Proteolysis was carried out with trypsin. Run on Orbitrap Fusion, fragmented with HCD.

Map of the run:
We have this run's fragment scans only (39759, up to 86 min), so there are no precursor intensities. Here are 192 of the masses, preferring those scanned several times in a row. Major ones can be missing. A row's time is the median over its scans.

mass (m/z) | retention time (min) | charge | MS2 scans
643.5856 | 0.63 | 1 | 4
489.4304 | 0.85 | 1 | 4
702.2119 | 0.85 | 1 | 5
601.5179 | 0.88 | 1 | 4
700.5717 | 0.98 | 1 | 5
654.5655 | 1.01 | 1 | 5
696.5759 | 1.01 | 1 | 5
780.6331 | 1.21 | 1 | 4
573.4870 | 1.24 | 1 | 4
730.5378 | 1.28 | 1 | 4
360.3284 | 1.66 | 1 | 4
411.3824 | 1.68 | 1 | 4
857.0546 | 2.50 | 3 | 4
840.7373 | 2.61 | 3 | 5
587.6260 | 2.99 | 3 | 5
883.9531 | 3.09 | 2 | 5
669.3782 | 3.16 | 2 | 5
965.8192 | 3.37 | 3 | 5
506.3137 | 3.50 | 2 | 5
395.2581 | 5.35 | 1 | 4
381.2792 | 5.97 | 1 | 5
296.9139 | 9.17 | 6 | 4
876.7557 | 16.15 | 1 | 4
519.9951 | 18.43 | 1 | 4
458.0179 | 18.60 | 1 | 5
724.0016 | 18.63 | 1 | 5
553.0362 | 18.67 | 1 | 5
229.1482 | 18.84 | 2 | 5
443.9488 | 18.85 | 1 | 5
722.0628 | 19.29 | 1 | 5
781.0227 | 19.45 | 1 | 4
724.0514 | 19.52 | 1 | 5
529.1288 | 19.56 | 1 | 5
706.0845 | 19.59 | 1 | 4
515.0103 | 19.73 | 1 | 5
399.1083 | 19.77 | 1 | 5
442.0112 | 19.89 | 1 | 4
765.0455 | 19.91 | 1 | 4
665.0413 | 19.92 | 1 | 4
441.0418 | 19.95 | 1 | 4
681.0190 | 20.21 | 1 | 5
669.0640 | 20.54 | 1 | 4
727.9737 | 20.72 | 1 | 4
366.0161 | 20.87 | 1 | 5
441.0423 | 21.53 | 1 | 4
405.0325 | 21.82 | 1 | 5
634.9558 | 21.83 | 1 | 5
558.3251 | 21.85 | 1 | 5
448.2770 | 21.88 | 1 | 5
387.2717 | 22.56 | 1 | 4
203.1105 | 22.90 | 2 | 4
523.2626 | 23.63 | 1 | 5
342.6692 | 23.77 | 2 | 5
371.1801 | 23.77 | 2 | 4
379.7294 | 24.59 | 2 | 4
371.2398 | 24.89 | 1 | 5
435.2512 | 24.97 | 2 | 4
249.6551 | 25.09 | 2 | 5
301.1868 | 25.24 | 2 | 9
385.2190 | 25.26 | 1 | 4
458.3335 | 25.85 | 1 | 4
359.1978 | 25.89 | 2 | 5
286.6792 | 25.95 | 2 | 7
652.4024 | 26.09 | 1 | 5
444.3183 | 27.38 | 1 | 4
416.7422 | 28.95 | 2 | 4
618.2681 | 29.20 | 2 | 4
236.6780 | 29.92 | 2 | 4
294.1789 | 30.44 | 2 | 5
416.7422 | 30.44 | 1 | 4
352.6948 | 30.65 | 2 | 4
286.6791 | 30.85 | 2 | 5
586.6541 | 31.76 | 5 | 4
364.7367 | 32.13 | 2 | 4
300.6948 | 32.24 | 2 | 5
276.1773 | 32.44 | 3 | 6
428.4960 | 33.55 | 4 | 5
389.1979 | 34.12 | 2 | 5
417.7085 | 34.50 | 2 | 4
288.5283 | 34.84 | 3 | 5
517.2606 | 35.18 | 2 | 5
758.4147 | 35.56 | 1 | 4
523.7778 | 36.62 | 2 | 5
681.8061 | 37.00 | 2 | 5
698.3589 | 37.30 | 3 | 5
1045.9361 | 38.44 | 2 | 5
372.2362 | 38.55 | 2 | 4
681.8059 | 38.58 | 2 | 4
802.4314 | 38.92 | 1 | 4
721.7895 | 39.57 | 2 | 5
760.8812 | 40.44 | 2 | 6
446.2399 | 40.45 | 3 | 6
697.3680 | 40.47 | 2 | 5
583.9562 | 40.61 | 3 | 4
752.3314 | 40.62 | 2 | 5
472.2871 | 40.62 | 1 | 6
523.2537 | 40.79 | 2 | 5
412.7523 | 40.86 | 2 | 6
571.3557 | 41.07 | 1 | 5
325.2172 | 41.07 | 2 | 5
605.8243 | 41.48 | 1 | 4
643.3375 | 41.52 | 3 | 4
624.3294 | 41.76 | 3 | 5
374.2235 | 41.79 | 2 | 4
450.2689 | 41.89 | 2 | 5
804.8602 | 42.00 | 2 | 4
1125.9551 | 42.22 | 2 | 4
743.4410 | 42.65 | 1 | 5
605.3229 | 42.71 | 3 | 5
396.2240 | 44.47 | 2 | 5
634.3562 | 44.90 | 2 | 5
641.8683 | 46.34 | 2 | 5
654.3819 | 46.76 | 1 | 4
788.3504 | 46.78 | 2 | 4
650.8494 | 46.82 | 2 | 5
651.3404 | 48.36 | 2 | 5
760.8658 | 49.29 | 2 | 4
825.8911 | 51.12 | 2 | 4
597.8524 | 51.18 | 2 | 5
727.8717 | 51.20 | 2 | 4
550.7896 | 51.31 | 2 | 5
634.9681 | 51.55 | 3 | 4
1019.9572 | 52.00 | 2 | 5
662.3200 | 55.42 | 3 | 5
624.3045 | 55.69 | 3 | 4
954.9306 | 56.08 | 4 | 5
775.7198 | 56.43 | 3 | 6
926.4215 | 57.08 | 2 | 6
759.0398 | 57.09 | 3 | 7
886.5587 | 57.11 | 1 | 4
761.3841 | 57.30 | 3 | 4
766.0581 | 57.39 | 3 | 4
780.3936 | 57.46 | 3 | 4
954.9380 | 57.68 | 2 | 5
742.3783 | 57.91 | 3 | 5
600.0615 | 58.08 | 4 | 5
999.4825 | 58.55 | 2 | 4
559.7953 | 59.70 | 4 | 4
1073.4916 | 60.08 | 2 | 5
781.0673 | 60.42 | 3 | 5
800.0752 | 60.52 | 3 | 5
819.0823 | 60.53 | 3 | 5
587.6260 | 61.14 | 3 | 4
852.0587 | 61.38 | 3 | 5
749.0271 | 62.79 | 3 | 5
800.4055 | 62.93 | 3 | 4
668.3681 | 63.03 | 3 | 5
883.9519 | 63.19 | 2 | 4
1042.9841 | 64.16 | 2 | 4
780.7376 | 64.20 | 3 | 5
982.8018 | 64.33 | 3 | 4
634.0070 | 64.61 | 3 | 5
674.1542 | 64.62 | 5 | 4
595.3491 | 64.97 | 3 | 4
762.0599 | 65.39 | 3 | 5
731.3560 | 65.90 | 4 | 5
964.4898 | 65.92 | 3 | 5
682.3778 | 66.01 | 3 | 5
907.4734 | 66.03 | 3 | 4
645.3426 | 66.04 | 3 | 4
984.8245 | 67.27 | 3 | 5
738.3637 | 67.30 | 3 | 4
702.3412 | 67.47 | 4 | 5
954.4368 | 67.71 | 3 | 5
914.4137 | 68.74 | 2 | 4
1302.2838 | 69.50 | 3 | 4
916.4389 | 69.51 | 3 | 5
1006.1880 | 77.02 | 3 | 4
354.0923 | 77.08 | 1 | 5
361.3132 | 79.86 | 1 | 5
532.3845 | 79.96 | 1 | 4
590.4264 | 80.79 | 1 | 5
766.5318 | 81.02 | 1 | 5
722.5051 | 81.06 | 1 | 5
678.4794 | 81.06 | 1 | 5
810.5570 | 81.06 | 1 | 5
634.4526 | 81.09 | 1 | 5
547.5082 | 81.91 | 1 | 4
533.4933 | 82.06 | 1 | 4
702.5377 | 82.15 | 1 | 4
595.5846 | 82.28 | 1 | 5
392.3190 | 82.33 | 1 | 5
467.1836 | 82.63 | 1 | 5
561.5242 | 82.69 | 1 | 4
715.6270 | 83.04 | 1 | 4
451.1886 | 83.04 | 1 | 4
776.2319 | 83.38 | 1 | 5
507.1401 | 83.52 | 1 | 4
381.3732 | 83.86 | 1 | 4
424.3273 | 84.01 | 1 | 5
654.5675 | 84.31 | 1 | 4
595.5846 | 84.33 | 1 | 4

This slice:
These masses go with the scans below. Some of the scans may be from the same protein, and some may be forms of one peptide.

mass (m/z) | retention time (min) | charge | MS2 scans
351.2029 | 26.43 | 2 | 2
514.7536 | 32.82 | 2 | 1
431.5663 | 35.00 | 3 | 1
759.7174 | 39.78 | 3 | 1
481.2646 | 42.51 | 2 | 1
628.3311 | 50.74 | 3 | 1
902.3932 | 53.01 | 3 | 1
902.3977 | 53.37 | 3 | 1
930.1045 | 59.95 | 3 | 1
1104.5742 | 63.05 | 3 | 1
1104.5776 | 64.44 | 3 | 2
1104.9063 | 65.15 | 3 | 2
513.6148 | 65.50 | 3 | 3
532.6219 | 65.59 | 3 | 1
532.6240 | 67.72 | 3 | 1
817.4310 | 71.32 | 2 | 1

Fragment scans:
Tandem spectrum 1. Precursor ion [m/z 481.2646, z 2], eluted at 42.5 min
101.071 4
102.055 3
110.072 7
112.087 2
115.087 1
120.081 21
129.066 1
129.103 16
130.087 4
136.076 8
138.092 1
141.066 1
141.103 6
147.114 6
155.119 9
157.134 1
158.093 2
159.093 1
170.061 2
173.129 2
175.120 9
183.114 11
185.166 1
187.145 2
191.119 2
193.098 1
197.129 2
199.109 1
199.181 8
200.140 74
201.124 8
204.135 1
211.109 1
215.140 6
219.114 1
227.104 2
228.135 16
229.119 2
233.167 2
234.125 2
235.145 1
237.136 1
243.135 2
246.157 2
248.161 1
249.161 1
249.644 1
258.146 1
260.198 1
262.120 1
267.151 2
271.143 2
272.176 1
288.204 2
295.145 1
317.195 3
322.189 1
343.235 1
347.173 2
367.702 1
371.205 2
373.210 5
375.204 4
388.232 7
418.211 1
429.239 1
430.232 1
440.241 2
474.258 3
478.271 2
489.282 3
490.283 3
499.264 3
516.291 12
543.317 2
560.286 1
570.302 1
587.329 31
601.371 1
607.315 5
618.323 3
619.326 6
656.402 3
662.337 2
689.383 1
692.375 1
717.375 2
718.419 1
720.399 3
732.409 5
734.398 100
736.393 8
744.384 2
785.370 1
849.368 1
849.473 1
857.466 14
Possible sequences:
1. NIFAQAAAR - 99%
Fragment matches: 101.071 [imm(Q)]; 112.087 [imm(R-NH3)]; 120.081 [imm(F)]; 158.093 [y1-NH3]; 175.120 [y1]; 191.119 [internal-FA-CO]; 200.140 [a2]; 211.109 [b2-NH3]; 219.114 [internal-FA]; 228.135 [b2]; 246.157 [y2]; 271.143 [internal-AQA]; 317.195 [y3]; 347.173 [internal-FAQ]; 367.702 [y7(2+)]; 371.205 [y4-NH3]; 375.204 [b3]; 388.232 [y4]; 418.211 [internal-FAQA]; 499.264 [y5-NH3]; 516.291 [y5]; 570.302 [y6-NH3]; 587.329 [y6]; 717.375 [y7-NH3]; 734.398 [y7]
Probable second peptide in the scan: LIYVTPEK, charge 2, m/z 481.78; its peaks: 147.114 [y1]; 373.210 [y3]; 474.258 [y4]; 736.393 [y6]; 849.473 [y7]

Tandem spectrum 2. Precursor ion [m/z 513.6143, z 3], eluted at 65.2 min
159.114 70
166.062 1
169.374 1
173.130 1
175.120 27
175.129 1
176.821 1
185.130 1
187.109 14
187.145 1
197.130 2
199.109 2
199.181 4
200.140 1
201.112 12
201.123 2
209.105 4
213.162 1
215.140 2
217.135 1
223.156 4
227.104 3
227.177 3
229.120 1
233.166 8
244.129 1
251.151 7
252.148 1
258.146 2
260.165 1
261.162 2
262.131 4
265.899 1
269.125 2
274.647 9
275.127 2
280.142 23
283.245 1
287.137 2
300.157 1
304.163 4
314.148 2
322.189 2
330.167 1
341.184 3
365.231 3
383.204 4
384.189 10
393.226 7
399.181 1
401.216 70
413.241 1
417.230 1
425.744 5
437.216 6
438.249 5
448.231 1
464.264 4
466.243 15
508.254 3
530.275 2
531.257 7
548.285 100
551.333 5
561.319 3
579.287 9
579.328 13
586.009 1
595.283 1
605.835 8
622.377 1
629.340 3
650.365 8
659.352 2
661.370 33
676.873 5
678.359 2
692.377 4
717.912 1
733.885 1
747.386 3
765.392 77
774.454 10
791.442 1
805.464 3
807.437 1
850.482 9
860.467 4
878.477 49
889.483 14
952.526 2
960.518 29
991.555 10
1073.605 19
Possible sequences:
1. SVAAHLADIIFPER - 99%
Fragment matches: 159.114 [a2]; 175.120 [y1]; 185.130 [internal-LA]; 187.109 [b2]; 199.109 [internal-PE-CO]; 199.181 [internal-II-CO]; 201.112 [y3(2+)]; 201.123 [internal-DI-CO]; 209.105 [internal-AH]; 223.156 [internal-HL-CO]; 227.104 [internal-PE]; 227.177 [internal-II]; 229.120 [internal-DI]; 233.166 [internal-IF-CO]; 251.151 [internal-HL]; 258.146 [b3]; 261.162 [internal-IF]; 274.647 [y4(2+)]; 280.142 [internal-AAH]; 287.137 [y2-NH3]; 300.157 [internal-LAD]; 304.163 [y2]; 322.189 [internal-AHL]; 383.204 [b8(2+)]; 384.189 [y3-NH3]; 393.226 [internal-AAHL]; 401.216 [y3]; 413.241 [internal-LADI]; 437.216 [internal-HLAD]; 438.249 [a5]; 448.231 [b5-H2O]; 466.243 [b5]; 530.275 [y4-H2O]; 531.257 [y4-NH3]; 548.285 [y4]; 551.333 [a6]; 561.319 [b6-H2O]; 579.328 [b6]; 605.835 [y10(2+)]; 650.365 [b7]; 661.370 [y5]; 676.873 [y12(2+)]; 747.386 [b8-H2O]; 765.392 [b8]; 774.454 [y6]; 850.482 [a9]; 860.467 [b9-H2O]; 878.477 [b9]; 889.483 [y7]; 960.518 [y8]; 991.555 [b10]; 1073.605 [y9]

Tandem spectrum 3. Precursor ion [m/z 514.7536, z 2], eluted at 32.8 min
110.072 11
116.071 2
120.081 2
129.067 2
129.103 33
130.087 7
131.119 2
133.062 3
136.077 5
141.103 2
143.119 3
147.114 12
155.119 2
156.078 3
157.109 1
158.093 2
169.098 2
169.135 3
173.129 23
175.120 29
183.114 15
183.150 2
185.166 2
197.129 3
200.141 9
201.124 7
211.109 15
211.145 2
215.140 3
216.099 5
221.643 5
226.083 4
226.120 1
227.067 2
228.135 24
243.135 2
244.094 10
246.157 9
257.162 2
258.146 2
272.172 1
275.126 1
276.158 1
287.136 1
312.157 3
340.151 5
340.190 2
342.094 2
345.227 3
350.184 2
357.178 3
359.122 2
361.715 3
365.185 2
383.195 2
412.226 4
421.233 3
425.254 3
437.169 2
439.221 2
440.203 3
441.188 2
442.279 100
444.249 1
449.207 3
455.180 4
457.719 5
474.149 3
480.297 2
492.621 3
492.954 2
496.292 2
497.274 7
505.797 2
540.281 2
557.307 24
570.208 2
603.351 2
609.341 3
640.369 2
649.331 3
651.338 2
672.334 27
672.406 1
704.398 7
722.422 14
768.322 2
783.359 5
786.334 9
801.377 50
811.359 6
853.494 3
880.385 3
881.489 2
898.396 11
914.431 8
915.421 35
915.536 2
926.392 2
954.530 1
Possible sequences:
1. LNEDDPVAR - 99%
Fragment matches: 157.109 [y1-H2O]; 158.093 [y1-NH3]; 169.135 [internal-PV-CO]; 175.120 [y1]; 197.129 [internal-PV]; 200.141 [a2]; 211.109 [b2-NH3]; 216.099 [internal-NE-CO]; 221.643 [y4(2+)]; 226.083 [internal-NE-H2O]; 228.135 [b2]; 244.094 [internal-NE]; 246.157 [y2]; 312.157 [internal-DPV]; 340.151 [b3-NH3]; 345.227 [y3]; 357.178 [b3]; 359.122 [internal-NED]; 383.195 [internal-DPVA]; 425.254 [y4-NH3]; 442.279 [y4]; 449.207 [y8-H2O(2+)]; 455.180 [b4-NH3]; 474.149 [internal-NEDD]; 540.281 [y5-NH3]; 557.307 [y5]; 570.208 [b5-NH3]; 672.334 [y6]; 783.359 [b7]; 801.377 [y7]; 898.396 [y8-NH3]; 915.421 [y8]

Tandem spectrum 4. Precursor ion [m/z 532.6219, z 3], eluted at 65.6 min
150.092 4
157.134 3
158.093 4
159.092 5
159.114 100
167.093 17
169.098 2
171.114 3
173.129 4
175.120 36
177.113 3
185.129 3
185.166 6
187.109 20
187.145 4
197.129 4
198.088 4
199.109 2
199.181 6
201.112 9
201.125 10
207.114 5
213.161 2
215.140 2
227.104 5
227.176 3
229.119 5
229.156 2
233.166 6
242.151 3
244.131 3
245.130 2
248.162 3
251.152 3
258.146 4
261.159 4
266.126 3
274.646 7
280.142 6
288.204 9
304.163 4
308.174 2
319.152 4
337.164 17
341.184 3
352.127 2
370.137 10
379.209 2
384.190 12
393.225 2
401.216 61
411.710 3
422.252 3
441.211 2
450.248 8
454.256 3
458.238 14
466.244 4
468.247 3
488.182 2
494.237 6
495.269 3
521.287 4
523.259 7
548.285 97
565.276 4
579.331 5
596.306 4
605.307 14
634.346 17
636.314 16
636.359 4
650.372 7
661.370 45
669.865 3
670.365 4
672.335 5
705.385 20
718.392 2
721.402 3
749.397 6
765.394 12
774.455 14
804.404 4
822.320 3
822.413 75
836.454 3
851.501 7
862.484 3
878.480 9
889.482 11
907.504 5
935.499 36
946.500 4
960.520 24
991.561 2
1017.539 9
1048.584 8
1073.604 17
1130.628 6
Possible sequences: unassigned

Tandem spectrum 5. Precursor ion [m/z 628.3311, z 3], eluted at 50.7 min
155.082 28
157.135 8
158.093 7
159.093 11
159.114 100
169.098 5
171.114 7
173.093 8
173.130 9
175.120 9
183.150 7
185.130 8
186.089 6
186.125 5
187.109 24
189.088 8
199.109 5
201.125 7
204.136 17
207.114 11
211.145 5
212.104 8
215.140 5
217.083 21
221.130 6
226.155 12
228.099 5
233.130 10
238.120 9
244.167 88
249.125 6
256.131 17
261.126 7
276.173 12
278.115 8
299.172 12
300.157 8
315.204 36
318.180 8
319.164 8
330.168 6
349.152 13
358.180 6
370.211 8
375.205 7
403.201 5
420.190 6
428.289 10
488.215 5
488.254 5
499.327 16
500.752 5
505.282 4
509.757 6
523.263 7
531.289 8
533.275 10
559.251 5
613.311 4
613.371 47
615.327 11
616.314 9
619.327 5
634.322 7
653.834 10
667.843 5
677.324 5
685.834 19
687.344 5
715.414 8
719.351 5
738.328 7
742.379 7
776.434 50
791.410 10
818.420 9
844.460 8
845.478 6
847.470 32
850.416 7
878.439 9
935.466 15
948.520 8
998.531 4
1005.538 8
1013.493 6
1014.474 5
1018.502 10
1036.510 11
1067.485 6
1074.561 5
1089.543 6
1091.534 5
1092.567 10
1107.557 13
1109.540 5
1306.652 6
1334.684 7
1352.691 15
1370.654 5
Possible sequences:
1. GPTFKPYSGTAYNALAPK - 99%
Fragment matches: 155.082 [b2]; 157.135 [internal-AL-CO]; 158.093 [internal-NA-CO]; 169.098 [internal-AP]; 171.114 [internal-PT-CO]; 173.093 [internal-TA]; 185.130 [internal-AL]; 186.089 [internal-NA]; 199.109 [internal-PT]; 221.130 [internal-TF-CO]; 226.155 [y2-H2O]; 233.130 [internal-PY-CO]; 238.120 [b3-H2O]; 244.167 [y2]; 249.125 [internal-TF]; 256.131 [b3]; 261.126 [internal-PY]; 276.173 [internal-FK]; 278.115 [internal-YN]; 299.172 [internal-NAL]; 315.204 [y3]; 349.152 [internal-AYN]; 370.211 [internal-NALA]; 375.205 [a4]; 403.201 [b4]; 420.190 [internal-AYNA]; 428.289 [y4]; 499.327 [y5]; 509.757 [b10-H2O(2+)]; 531.289 [b5]; 613.371 [y6]; 667.843 [y13-H2O(2+)]; 719.351 [b14-H2O(2+)]; 776.434 [y7]; 791.410 [b7]; 847.470 [y8]; 878.439 [b8]; 935.466 [b9]; 948.520 [y9]; 1005.538 [y10]; 1018.502 [b10-H2O]; 1036.510 [b10]; 1074.561 [y11-H2O]; 1089.543 [b11-H2O]; 1092.567 [y11]; 1107.557 [b11]; 1334.684 [y13-H2O]; 1352.691 [y13]

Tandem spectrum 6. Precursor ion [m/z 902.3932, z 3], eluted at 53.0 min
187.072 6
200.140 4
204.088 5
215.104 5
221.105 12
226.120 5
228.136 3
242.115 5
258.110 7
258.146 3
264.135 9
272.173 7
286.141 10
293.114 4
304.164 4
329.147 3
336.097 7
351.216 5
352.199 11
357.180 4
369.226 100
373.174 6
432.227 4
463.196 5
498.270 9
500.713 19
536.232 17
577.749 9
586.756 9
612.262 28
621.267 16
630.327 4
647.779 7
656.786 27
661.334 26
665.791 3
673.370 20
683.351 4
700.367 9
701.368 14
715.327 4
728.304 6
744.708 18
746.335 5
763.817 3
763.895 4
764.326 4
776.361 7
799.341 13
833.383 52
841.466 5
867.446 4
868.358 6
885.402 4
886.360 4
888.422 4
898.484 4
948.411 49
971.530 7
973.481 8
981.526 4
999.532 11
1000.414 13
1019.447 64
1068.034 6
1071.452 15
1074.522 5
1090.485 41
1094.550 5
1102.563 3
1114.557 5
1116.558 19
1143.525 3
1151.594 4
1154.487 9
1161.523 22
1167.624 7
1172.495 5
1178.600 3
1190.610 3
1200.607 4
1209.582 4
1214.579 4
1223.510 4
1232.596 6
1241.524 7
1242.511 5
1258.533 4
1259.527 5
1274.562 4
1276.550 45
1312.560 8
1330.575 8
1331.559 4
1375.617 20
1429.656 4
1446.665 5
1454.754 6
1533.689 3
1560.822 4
Possible sequences:
1. APS[Phospho]PPPTASGGATSAVDAAADGDYEPPR - 90%
Fragment matches: 187.072 [internal-DA]; 215.104 [internal-VD]; 258.110 [internal-DAA]; 258.146 [internal-SAV]; 272.173 [y2]; 286.141 [internal-AVD]; 293.114 [internal-YE]; 329.147 [internal-DAAA]; 336.097 [b3]; 351.216 [y3-H2O]; 352.199 [y3-NH3]; 357.180 [internal-PTAS]; 369.226 [y3]; 373.174 [internal-SAVD]; 432.227 [b5-H3PO4]; 498.270 [y4]; 630.327 [b7-H3PO4]; 661.334 [y5]; 701.368 [b8-H3PO4]; 728.304 [b7]; 776.361 [y6]; 799.341 [b8]; 833.383 [y7]; 868.358 [b9-H2O]; 948.411 [y8]; 973.481 [b12-H3PO4]; 1000.414 [b11]; 1019.447 [y9]; 1071.452 [b12]; 1074.522 [b13-H3PO4]; 1090.485 [y10]; 1154.487 [b13-H2O]; 1161.523 [y11]; 1172.495 [b13]; 1232.596 [b15-H3PO4]; 1241.524 [b14-H2O]; 1258.533 [y12-H2O]; 1259.527 [b14]; 1276.550 [y12]; 1312.560 [b15-H2O]; 1330.575 [b15]; 1375.617 [y13]; 1446.665 [y14]; 1533.689 [y15]

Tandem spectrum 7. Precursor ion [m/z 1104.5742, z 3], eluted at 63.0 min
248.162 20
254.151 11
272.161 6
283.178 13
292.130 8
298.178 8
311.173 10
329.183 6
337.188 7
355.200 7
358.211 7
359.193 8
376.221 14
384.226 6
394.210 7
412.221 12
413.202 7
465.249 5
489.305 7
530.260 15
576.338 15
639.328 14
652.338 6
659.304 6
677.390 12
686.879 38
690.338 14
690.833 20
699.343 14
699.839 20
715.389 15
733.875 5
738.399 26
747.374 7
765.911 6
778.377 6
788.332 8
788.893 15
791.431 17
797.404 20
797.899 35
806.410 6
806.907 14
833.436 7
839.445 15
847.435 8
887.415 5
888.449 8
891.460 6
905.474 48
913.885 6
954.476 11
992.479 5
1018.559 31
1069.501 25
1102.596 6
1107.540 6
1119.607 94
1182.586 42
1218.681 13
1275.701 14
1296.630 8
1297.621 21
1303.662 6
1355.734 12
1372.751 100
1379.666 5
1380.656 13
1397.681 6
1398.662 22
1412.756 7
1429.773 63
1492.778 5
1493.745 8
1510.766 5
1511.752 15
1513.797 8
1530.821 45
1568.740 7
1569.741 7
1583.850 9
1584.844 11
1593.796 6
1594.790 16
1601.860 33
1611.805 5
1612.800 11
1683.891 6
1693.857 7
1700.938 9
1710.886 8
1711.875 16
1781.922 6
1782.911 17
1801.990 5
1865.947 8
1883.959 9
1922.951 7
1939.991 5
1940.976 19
Possible sequences:
1. YGAPLHVTDDLNTLTVATGPGVTINNTSLQTK - 99%
Fragment matches: 248.162 [y2]; 254.151 [internal-PGV]; 272.161 [internal-TVA]; 292.130 [b3]; 311.173 [internal-GPGV]; 329.183 [internal-LNT]; 355.200 [internal-PGVT]; 358.211 [y3-H2O]; 359.193 [y3-NH3]; 376.221 [y3]; 489.305 [y4]; 576.338 [y5]; 639.328 [b6]; 677.390 [y6]; 686.879 [y13(2+)]; 690.338 [b13-H2O(2+)]; 690.833 [b13-NH3(2+)]; 699.343 [b13(2+)]; 699.839 [b13(2+) 13C]; 715.389 [y14(2+)]; 738.399 [b7]; 747.374 [b14-NH3(2+)]; 765.911 [y15(2+)]; 791.431 [y7]; 797.404 [b15-H2O(2+)]; 797.899 [b15-NH3(2+)]; 806.410 [b15(2+)]; 839.445 [b8]; 847.435 [b16-NH3(2+)]; 888.449 [y8-NH3]; 891.460 [b17(2+)]; 905.474 [y8]; 954.476 [b9]; 1018.559 [y9]; 1069.501 [b10]; 1119.607 [y10]; 1182.586 [b11]; 1218.681 [y11]; 1275.701 [y12]; 1296.630 [b12]; 1355.734 [y13-NH3]; 1372.751 [y13]; 1379.666 [b13-H2O]; 1380.656 [b13-NH3]; 1397.681 [b13]; 1412.756 [y14-NH3]; 1429.773 [y14]; 1493.745 [b14-NH3]; 1510.766 [b14]; 1513.797 [y15-NH3]; 1530.821 [y15]; 1583.850 [y16-H2O]; 1584.844 [y16-NH3]; 1593.796 [b15-H2O]; 1594.790 [b15-NH3]; 1601.860 [y16]; 1611.805 [b15]; 1683.891 [y17-NH3]; 1693.857 [b16-NH3]; 1700.938 [y17]; 1710.886 [b16]; 1711.875 [b16 13C]; 1781.922 [b17]; 1801.990 [y18]; 1865.947 [b18-NH3]; 1922.951 [b19-NH3]; 1939.991 [b19]

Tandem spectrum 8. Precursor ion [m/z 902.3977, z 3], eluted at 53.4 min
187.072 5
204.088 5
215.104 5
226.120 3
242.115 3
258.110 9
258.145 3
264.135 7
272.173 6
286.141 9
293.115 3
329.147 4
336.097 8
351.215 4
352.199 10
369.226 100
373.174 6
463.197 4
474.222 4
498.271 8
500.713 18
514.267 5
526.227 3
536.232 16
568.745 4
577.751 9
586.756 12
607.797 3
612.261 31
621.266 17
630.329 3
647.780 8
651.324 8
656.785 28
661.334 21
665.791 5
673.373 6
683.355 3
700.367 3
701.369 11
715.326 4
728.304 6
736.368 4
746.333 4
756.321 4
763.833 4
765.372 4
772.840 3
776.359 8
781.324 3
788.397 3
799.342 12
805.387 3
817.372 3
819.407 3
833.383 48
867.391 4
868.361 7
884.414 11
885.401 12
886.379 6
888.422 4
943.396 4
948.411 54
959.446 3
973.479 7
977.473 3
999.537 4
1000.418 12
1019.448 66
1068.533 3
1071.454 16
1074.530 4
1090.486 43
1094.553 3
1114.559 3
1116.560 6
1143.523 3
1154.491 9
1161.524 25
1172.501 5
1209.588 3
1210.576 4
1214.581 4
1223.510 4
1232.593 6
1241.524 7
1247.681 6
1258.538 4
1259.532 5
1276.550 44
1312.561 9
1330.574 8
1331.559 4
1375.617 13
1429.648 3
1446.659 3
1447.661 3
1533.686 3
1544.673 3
The same precursor as scan 6 and at about the same time. Shared peaks include that scan's y8, y9, y10, y11, y12, y13, y14 and y15.
Possible sequences:
1. APS[Phospho]PPPTASGGATSAVDAAADGDYEPPR - 80%
2. PAS[Phospho]PPPTASGGATSAVDAAADGDYEPPR - 10%
Fragment matches for the leading candidate: 187.072 [internal-DA]; 215.104 [internal-VD]; 258.110 [internal-DAA]; 258.145 [internal-SAV]; 272.173 [y2]; 286.141 [internal-AVD]; 293.115 [internal-YE]; 329.147 [internal-DAAA]; 336.097 [b3]; 351.215 [y3-H2O]; 352.199 [y3-NH3]; 369.226 [y3]; 373.174 [internal-SAVD]; 498.271 [y4]; 630.329 [b7-H3PO4]; 661.334 [y5]; 701.369 [b8-H3PO4]; 728.304 [b7]; 776.359 [y6]; 788.397 [b9-H3PO4]; 799.342 [b8]; 833.383 [y7]; 868.361 [b9-H2O]; 886.379 [b9]; 943.396 [b10]; 948.411 [y8]; 973.479 [b12-H3PO4]; 1000.418 [b11]; 1019.448 [y9]; 1071.454 [b12]; 1074.530 [b13-H3PO4]; 1090.486 [y10]; 1154.491 [b13-H2O]; 1161.524 [y11]; 1172.501 [b13]; 1232.593 [b15-H3PO4]; 1241.524 [b14-H2O]; 1258.538 [y12-H2O]; 1259.532 [b14]; 1276.550 [y12]; 1312.561 [b15-H2O]; 1330.574 [b15]; 1375.617 [y13]; 1429.648 [b16]; 1446.659 [y14]; 1447.661 [y14 13C]; 1533.686 [y15]; 1544.673 [b17]

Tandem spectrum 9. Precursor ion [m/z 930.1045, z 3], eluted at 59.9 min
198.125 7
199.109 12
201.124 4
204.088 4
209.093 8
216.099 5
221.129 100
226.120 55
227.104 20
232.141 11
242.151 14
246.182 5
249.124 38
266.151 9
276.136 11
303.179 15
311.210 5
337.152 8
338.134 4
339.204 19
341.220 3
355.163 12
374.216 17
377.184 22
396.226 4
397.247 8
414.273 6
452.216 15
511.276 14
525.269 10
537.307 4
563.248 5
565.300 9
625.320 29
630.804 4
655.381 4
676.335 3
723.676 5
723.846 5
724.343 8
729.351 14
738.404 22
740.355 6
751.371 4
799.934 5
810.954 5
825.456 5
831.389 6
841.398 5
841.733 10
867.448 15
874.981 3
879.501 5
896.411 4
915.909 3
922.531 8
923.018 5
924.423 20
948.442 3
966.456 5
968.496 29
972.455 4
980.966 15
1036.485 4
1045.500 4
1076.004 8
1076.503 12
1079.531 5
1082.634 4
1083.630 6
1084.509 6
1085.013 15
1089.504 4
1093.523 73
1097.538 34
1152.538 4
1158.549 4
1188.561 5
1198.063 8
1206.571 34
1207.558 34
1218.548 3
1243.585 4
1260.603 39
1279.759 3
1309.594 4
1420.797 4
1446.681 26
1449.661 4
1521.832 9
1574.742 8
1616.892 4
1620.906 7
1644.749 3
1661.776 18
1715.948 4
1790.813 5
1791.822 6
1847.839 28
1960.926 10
Possible sequences:
1. TFQPEPQIGESQWYETEINHAAGR - 99%
Fragment matches: 198.125 [internal-QP-CO]; 199.109 [internal-PE-CO]; 209.093 [internal-PE-H2O]; 216.099 [internal-SQ]; 221.129 [a2]; 226.120 [internal-QP]; 227.104 [internal-PE]; 232.141 [y2]; 242.151 [internal-QI]; 249.124 [b2]; 276.136 [internal-FQ]; 303.179 [y3]; 337.152 [internal-QPE-H2O]; 339.204 [internal-PQI]; 355.163 [internal-QPE]; 374.216 [y4]; 377.184 [b3]; 396.226 [internal-PQIG]; 452.216 [internal-QPEP]; 511.276 [y5]; 525.269 [internal-PQIGE]; 565.300 [internal-PEPQI]; 625.320 [y6]; 630.804 [y11(2+)]; 723.846 [y12(2+)]; 724.343 [y12(2+) 13C]; 738.404 [y7]; 831.389 [y14(2+)]; 867.448 [y8]; 915.909 [y16-NH3(2+)]; 924.423 [y16(2+)]; 968.496 [y9]; 972.455 [y17-NH3(2+)]; 980.966 [y17(2+)]; 1036.485 [y18-NH3(2+)]; 1079.531 [y10-H2O]; 1084.509 [y19-H2O(2+)]; 1085.013 [y19-NH3(2+)]; 1093.523 [y19(2+)]; 1097.538 [y10]; 1198.063 [y21-NH3(2+)]; 1206.571 [y21(2+)]; 1260.603 [y11]; 1446.681 [y12]; 1574.742 [y13]; 1644.749 [y14-NH3]; 1661.776 [y14]; 1790.813 [y15]; 1791.822 [y15 13C]; 1847.839 [y16]; 1960.926 [y17]

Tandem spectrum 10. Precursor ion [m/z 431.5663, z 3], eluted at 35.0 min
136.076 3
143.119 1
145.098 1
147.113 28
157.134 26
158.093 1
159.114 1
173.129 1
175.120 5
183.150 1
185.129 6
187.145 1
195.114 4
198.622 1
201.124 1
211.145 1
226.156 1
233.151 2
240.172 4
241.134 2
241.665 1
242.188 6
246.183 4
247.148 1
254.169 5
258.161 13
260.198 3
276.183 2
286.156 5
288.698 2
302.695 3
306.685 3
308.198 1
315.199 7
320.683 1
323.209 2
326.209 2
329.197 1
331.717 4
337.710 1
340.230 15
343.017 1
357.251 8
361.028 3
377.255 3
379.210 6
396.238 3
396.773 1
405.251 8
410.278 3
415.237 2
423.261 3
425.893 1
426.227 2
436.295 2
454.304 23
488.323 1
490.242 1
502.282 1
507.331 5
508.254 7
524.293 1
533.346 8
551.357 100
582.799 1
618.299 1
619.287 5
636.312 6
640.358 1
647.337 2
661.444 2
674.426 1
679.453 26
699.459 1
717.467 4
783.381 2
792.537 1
Possible sequences:
1. KRQPFQEGFR - 90%
Fragment matches: 158.093 [y1-NH3]; 175.120 [y1]; 198.622 [b3-NH3(2+)]; 247.148 [b4-NH3(2+)]; 320.683 [b5-NH3(2+)]; 329.197 [b5(2+)]; 379.210 [y3]; 396.238 [b3-NH3]; 425.893 [precursor-NH3(3+)]; 426.227 [precursor-NH3(3+) 13C]; 490.242 [y4-H2O]; 508.254 [y4]; 582.799 [y9(2+)]; 618.299 [y5-H2O]; 619.287 [y5-NH3]; 636.312 [y5]; 640.358 [b5-NH3]; 783.381 [y6]

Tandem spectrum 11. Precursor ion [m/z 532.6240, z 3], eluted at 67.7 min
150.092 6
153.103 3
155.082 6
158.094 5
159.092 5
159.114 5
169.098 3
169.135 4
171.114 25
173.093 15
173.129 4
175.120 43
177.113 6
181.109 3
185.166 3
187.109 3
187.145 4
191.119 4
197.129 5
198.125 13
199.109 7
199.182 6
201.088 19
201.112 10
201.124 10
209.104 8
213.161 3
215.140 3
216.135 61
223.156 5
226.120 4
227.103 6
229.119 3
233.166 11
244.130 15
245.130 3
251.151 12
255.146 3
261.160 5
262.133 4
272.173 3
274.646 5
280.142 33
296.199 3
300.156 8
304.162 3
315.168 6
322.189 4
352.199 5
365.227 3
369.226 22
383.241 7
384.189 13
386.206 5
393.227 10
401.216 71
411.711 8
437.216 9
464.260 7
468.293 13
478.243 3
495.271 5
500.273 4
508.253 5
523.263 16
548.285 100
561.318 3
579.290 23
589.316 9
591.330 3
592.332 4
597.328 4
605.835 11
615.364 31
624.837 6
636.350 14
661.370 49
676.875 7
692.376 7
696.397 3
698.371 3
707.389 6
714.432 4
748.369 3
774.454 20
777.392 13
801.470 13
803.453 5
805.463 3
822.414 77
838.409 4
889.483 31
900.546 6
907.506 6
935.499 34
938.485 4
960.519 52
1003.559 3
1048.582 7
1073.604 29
Relative to scan 2, the neutral mass is about 57.03 Da heavier. The peaks in common include that scan's y4(2+), y5, y6, y7, y8, y9, y10(2+) and y12(2+). Moved by the same mass: that scan's b2 to 244.130, b3 to 315.168, b5 to 523.263, b6 to 636.350, b7 to 707.389.
Possible sequences:
1. [Carbamidomethyl]-SVAAHLADIIFPER - 70%
Fragment matches: 158.094 [y1-NH3]; 171.114 [internal-VA]; 175.120 [y1]; 181.109 [internal-AH-CO]; 199.109 [internal-PE-CO]; 201.112 [y3(2+)]; 201.124 [internal-DI-CO]; 209.104 [internal-AH]; 216.135 [a2]; 223.156 [internal-HL-CO]; 226.120 [b2-H2O]; 227.103 [internal-PE]; 229.119 [internal-DI]; 233.166 [internal-IF-CO]; 244.130 [b2]; 245.130 [internal-FP]; 251.151 [internal-HL]; 261.160 [internal-IF]; 262.133 [b5(2+)]; 274.646 [y4(2+)]; 280.142 [internal-AAH]; 300.156 [internal-LAD]; 304.162 [y2]; 315.168 [b3]; 322.189 [internal-AHL]; 384.189 [y3-NH3]; 386.206 [b4]; 393.227 [internal-AAHL]; 401.216 [y3]; 411.711 [b8(2+)]; 437.216 [internal-HLAD]; 495.271 [a5]; 523.263 [b5]; 548.285 [y4]; 597.328 [y10-NH3(2+)]; 605.835 [y10(2+)]; 636.350 [b6]; 661.370 [y5]; 676.875 [y12(2+)]; 707.389 [b7]; 774.454 [y6]; 822.414 [b8]; 889.483 [y7]; 907.506 [a9]; 935.499 [b9]; 960.519 [y8]; 1048.582 [b10]; 1073.604 [y9]

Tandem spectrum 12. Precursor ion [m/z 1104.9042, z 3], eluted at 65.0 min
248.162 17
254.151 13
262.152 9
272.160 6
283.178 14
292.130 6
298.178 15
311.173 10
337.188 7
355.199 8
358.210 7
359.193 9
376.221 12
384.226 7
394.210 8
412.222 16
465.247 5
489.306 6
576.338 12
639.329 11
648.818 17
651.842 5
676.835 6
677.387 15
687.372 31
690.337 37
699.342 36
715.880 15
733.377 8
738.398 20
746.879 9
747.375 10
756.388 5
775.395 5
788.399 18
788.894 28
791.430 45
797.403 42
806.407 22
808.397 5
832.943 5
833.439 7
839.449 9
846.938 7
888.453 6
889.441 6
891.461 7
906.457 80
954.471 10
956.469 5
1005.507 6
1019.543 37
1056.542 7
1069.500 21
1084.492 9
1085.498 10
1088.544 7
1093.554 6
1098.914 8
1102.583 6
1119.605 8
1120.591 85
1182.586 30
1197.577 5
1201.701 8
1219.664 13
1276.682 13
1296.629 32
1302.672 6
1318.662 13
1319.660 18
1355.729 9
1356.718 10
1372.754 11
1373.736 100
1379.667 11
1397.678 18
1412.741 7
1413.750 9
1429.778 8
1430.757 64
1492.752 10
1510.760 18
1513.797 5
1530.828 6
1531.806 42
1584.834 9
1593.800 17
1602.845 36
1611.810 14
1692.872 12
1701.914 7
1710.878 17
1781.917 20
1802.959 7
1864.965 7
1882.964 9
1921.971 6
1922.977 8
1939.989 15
Against scan 7, the neutral mass is about 0.99 Da heavier. Recurring here: scan 7's b17(2+), b19, y2, y3, y4, y5, y6 and y7. Shifted by that mass: that scan's y8 to 906.457, y9 to 1019.543, y10 to 1120.591, y11 to 1219.664, y12 to 1276.682.
Possible sequences:
1. YGAPLHVTDDLNTLTVATGPGVTIN[Deamidated]NTSLQTK - 95%
Fragment matches: 248.162 [y2]; 254.151 [internal-PGV]; 272.160 [internal-TVA]; 292.130 [b3]; 311.173 [internal-GPGV]; 355.199 [internal-PGVT]; 358.210 [y3-H2O]; 359.193 [y3-NH3]; 376.221 [y3]; 489.306 [y4]; 576.338 [y5]; 639.329 [b6]; 648.818 [b12(2+)]; 677.387 [y6]; 687.372 [y13(2+)]; 690.337 [b13-H2O(2+)]; 699.342 [b13(2+)]; 715.880 [y14(2+)]; 738.398 [b7]; 746.879 [b14-H2O(2+)]; 747.375 [b14-NH3(2+)]; 791.430 [y7]; 797.403 [b15-H2O(2+)]; 806.407 [b15(2+)]; 839.449 [b8]; 846.938 [b16-H2O(2+)]; 888.453 [y8-H2O]; 891.461 [b17(2+)]; 906.457 [y8]; 954.471 [b9]; 1019.543 [y9]; 1069.500 [b10]; 1098.914 [precursor-H2O(3+)]; 1102.583 [y10-H2O]; 1120.591 [y10]; 1182.586 [b11]; 1219.664 [y11]; 1276.682 [y12]; 1296.629 [b12]; 1318.662 [b26(2+)]; 1355.729 [y13-H2O]; 1356.718 [y13-NH3]; 1373.736 [y13]; 1379.667 [b13-H2O]; 1397.678 [b13]; 1412.741 [y14-H2O]; 1413.750 [y14-H2O 13C]; 1430.757 [y14]; 1492.752 [b14-H2O]; 1510.760 [b14]; 1513.797 [y15-H2O]; 1531.806 [y15]; 1584.834 [y16-H2O]; 1593.800 [b15-H2O]; 1602.845 [y16]; 1611.810 [b15]; 1692.872 [b16-H2O]; 1701.914 [y17]; 1710.878 [b16]; 1781.917 [b17]; 1802.959 [y18]; 1864.965 [b18-H2O]; 1882.964 [b18]; 1921.971 [b19-H2O]; 1922.977 [b19-NH3]; 1939.989 [b19]

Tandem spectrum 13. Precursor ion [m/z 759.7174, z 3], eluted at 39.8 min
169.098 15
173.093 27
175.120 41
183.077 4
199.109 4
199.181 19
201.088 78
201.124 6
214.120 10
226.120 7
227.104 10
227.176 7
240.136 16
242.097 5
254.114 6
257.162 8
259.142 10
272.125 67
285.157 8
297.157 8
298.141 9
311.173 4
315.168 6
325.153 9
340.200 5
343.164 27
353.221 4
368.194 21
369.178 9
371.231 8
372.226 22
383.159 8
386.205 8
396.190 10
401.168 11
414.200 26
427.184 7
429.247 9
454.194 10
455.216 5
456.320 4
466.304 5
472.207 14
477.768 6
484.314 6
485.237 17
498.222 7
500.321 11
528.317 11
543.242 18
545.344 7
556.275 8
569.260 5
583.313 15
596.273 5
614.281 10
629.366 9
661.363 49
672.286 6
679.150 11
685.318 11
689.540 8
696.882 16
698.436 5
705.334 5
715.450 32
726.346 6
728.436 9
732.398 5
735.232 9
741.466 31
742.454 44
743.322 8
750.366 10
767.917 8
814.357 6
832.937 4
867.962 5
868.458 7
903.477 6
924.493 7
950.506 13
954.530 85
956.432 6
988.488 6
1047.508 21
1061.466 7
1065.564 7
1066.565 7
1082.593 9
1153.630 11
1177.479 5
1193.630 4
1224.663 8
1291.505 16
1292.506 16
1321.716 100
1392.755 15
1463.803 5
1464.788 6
Possible sequences:
1. AEAEAAAEAAAPAAQPEVEKPQK - 99%
Fragment matches: 169.098 [internal-AP]; 173.093 [a2]; 183.077 [b2-H2O]; 199.109 [internal-PE-CO]; 201.088 [b2]; 214.120 [internal-AAA]; 226.120 [internal-QP]; 227.104 [internal-PE]; 240.136 [internal-AAP]; 254.114 [b3-H2O]; 257.162 [y2-H2O]; 272.125 [b3]; 297.157 [internal-AQP]; 311.173 [internal-AAAP]; 343.164 [internal-AEAA]; 368.194 [internal-PAAQ]; 372.226 [y3]; 383.159 [b4-H2O]; 401.168 [b4]; 429.247 [y7(2+)]; 454.194 [b5-H2O]; 455.216 [internal-PEVE]; 472.207 [b5]; 477.768 [y8(2+)]; 500.321 [y4]; 543.242 [b6]; 583.313 [internal-PEVEK]; 596.273 [b7-H2O]; 614.281 [b7]; 629.366 [y5]; 661.363 [y12(2+)]; 696.882 [y13(2+)]; 728.436 [y6]; 732.398 [y14(2+)]; 743.322 [b8]; 767.917 [y15(2+)]; 814.357 [b9]; 867.962 [y17(2+)]; 868.458 [y17(2+) 13C]; 903.477 [y18(2+)]; 954.530 [y8]; 956.432 [b11]; 1065.564 [y9-NH3]; 1066.565 [y9-NH3 13C]; 1082.593 [y9]; 1153.630 [y10]; 1224.663 [y11]; 1321.716 [y12]; 1392.755 [y13]; 1463.803 [y14]

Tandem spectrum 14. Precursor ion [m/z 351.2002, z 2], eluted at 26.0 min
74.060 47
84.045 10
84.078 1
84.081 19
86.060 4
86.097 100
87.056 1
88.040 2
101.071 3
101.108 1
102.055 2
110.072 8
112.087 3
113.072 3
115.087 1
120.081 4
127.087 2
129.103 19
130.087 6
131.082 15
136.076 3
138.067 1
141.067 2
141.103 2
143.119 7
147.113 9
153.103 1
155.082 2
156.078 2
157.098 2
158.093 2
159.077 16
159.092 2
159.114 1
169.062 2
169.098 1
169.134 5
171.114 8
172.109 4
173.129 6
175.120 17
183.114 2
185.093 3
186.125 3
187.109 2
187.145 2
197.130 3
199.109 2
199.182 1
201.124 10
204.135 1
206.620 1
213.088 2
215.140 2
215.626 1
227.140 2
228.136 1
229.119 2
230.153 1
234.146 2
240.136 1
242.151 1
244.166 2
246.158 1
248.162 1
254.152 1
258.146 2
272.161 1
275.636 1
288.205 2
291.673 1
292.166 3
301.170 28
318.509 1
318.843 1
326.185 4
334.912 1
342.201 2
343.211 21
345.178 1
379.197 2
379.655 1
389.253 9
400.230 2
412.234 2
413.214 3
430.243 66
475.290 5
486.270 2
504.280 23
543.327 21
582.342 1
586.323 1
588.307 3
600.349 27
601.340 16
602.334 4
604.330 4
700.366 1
Possible sequences:
1. TGISPAR - 99%
Fragment matches: 74.060 [a1]; 86.097 [imm(L/I)]; 112.087 [imm(R-NH3)]; 131.082 [a2]; 141.067 [b2-H2O]; 141.103 [internal-PA-CO]; 143.119 [internal-GI-CO]; 157.098 [internal-SP-CO]; 158.093 [y1-NH3]; 159.077 [b2]; 169.098 [internal-PA]; 171.114 [internal-GI]; 173.129 [internal-IS-CO]; 175.120 [y1]; 183.114 [internal-IS-H2O]; 185.093 [internal-SP]; 201.124 [internal-IS]; 206.620 [y4-H2O(2+)]; 215.626 [y4(2+)]; 240.136 [internal-GIS-H2O]; 244.166 [a3]; 246.158 [y2]; 254.152 [b3-H2O]; 258.146 [internal-GIS]; 272.161 [b3]; 291.673 [y6-H2O(2+)]; 292.166 [y6-NH3(2+)]; 326.185 [y3-NH3]; 342.201 [precursor-H2O(2+)]; 343.211 [y3]; 412.234 [y4-H2O]; 413.214 [y4-NH3]; 430.243 [y4]; 543.327 [y5]; 582.342 [y6-H2O]; 600.349 [y6]

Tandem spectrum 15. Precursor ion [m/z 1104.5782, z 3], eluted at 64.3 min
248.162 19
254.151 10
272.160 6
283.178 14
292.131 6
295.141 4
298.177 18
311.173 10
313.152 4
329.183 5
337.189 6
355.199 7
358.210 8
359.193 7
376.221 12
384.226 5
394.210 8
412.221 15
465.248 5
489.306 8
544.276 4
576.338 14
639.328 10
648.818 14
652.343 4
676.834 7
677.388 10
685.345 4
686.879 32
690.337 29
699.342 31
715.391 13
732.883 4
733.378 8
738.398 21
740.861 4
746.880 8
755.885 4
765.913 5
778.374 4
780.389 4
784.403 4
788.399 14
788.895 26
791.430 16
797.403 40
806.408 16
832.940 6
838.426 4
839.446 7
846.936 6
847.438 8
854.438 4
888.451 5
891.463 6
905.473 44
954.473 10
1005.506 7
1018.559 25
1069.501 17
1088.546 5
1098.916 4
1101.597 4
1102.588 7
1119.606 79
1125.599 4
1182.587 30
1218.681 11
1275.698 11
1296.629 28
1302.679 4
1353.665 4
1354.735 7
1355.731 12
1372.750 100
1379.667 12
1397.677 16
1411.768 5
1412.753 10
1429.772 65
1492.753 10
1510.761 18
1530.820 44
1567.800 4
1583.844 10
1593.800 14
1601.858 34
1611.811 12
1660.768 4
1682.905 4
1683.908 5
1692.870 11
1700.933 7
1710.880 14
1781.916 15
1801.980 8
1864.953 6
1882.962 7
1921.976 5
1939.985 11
The same precursor as scan 7. Shared peaks include that scan's y13(2+), y14, y14(2+), y15, y15(2+), y16, y17 and y18.
Possible sequences:
1. YGAPLHVTDDLNTLTVATGPGVTINNTSLQTK - 99%
Fragment matches: 248.162 [y2]; 254.151 [internal-PGV]; 272.160 [internal-TVA]; 292.131 [b3]; 311.173 [internal-GPGV]; 313.152 [internal-TGPG]; 329.183 [internal-LNT]; 355.199 [internal-PGVT]; 358.210 [y3-H2O]; 359.193 [y3-NH3]; 376.221 [y3]; 489.306 [y4]; 576.338 [y5]; 639.328 [b6]; 648.818 [b12(2+)]; 677.388 [y6]; 686.879 [y13(2+)]; 690.337 [b13-H2O(2+)]; 699.342 [b13(2+)]; 715.391 [y14(2+)]; 738.398 [b7]; 746.880 [b14-H2O(2+)]; 755.885 [b14(2+)]; 765.913 [y15(2+)]; 791.430 [y7]; 797.403 [b15-H2O(2+)]; 806.408 [b15(2+)]; 839.446 [b8]; 846.936 [b16-H2O(2+)]; 847.438 [b16-NH3(2+)]; 888.451 [y8-NH3]; 891.463 [b17(2+)]; 905.473 [y8]; 954.473 [b9]; 1018.559 [y9]; 1069.501 [b10]; 1088.546 [b22-NH3(2+)]; 1101.597 [y10-H2O]; 1102.588 [y10-NH3]; 1119.606 [y10]; 1182.587 [b11]; 1218.681 [y11]; 1275.698 [y12]; 1296.629 [b12]; 1354.735 [y13-H2O]; 1355.731 [y13-NH3]; 1372.750 [y13]; 1379.667 [b13-H2O]; 1397.677 [b13]; 1411.768 [y14-H2O]; 1412.753 [y14-NH3]; 1429.772 [y14]; 1492.753 [b14-H2O]; 1510.761 [b14]; 1530.820 [y15]; 1583.844 [y16-H2O]; 1593.800 [b15-H2O]; 1601.858 [y16]; 1611.811 [b15]; 1682.905 [y17-H2O]; 1683.908 [y17-NH3]; 1692.870 [b16-H2O]; 1700.933 [y17]; 1710.880 [b16]; 1781.916 [b17]; 1801.980 [y18]; 1864.953 [b18-H2O]; 1882.962 [b18]; 1921.976 [b19-H2O]; 1939.985 [b19]

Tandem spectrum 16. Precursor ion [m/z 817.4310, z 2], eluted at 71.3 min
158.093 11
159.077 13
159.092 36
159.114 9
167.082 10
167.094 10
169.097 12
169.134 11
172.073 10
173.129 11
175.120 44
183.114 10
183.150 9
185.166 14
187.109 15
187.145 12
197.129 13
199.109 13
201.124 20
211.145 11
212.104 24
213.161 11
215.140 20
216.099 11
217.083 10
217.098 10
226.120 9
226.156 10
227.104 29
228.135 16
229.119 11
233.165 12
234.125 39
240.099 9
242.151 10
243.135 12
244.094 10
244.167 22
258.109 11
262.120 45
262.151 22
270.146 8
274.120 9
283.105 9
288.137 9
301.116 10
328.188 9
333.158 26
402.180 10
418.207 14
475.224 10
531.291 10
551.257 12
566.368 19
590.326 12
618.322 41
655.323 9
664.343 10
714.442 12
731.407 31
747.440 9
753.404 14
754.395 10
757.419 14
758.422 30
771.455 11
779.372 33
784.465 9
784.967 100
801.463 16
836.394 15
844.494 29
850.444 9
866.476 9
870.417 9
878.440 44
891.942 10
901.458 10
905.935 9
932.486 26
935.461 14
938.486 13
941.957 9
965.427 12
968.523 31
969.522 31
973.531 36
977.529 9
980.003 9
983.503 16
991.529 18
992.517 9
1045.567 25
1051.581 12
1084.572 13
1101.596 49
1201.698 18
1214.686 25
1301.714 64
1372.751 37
Possible sequences:
1. NFASLQELLSLGGER - 99%
Fragment matches: 158.093 [y1-NH3]; 175.120 [y1]; 228.135 [internal-LGG]; 234.125 [a2]; 244.094 [internal-GGE]; 262.120 [b2]; 333.158 [b3]; 402.180 [b4-H2O]; 418.207 [y4]; 531.291 [y5]; 618.322 [y6]; 731.407 [y7]; 844.494 [y8]; 973.531 [y9]; 1084.572 [y10-NH3]; 1101.596 [y10]; 1214.686 [y11]; 1301.714 [y12]; 1372.751 [y13]

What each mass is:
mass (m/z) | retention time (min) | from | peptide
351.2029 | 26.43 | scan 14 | TGISPAR
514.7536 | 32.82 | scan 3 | LNEDDPVAR
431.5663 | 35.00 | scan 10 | KRQPFQEGFR
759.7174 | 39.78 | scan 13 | AEAEAAAEAAAPAAQPEVEKPQK
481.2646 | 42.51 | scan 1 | NIFAQAAAR
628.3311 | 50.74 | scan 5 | GPTFKPYSGTAYNALAPK
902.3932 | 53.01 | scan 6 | APS[Phospho]PPPTASGGATSAVDAAADGDYEPPR
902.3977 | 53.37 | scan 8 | APS[Phospho]PPPTASGGATSAVDAAADGDYEPPR (uncertain)
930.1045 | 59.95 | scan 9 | TFQPEPQIGESQWYETEINHAAGR
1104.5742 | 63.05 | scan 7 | YGAPLHVTDDLNTLTVATGPGVTINNTSLQTK
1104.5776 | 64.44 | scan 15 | YGAPLHVTDDLNTLTVATGPGVTINNTSLQTK
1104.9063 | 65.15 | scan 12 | YGAPLHVTDDLNTLTVATGPGVTIN[Deamidated]NTSLQTK
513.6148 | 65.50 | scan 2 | SVAAHLADIIFPER
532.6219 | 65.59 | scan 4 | not assigned
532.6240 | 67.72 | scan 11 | [Carbamidomethyl]-SVAAHLADIIFPER (uncertain)
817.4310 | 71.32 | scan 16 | NFASLQELLSLGGER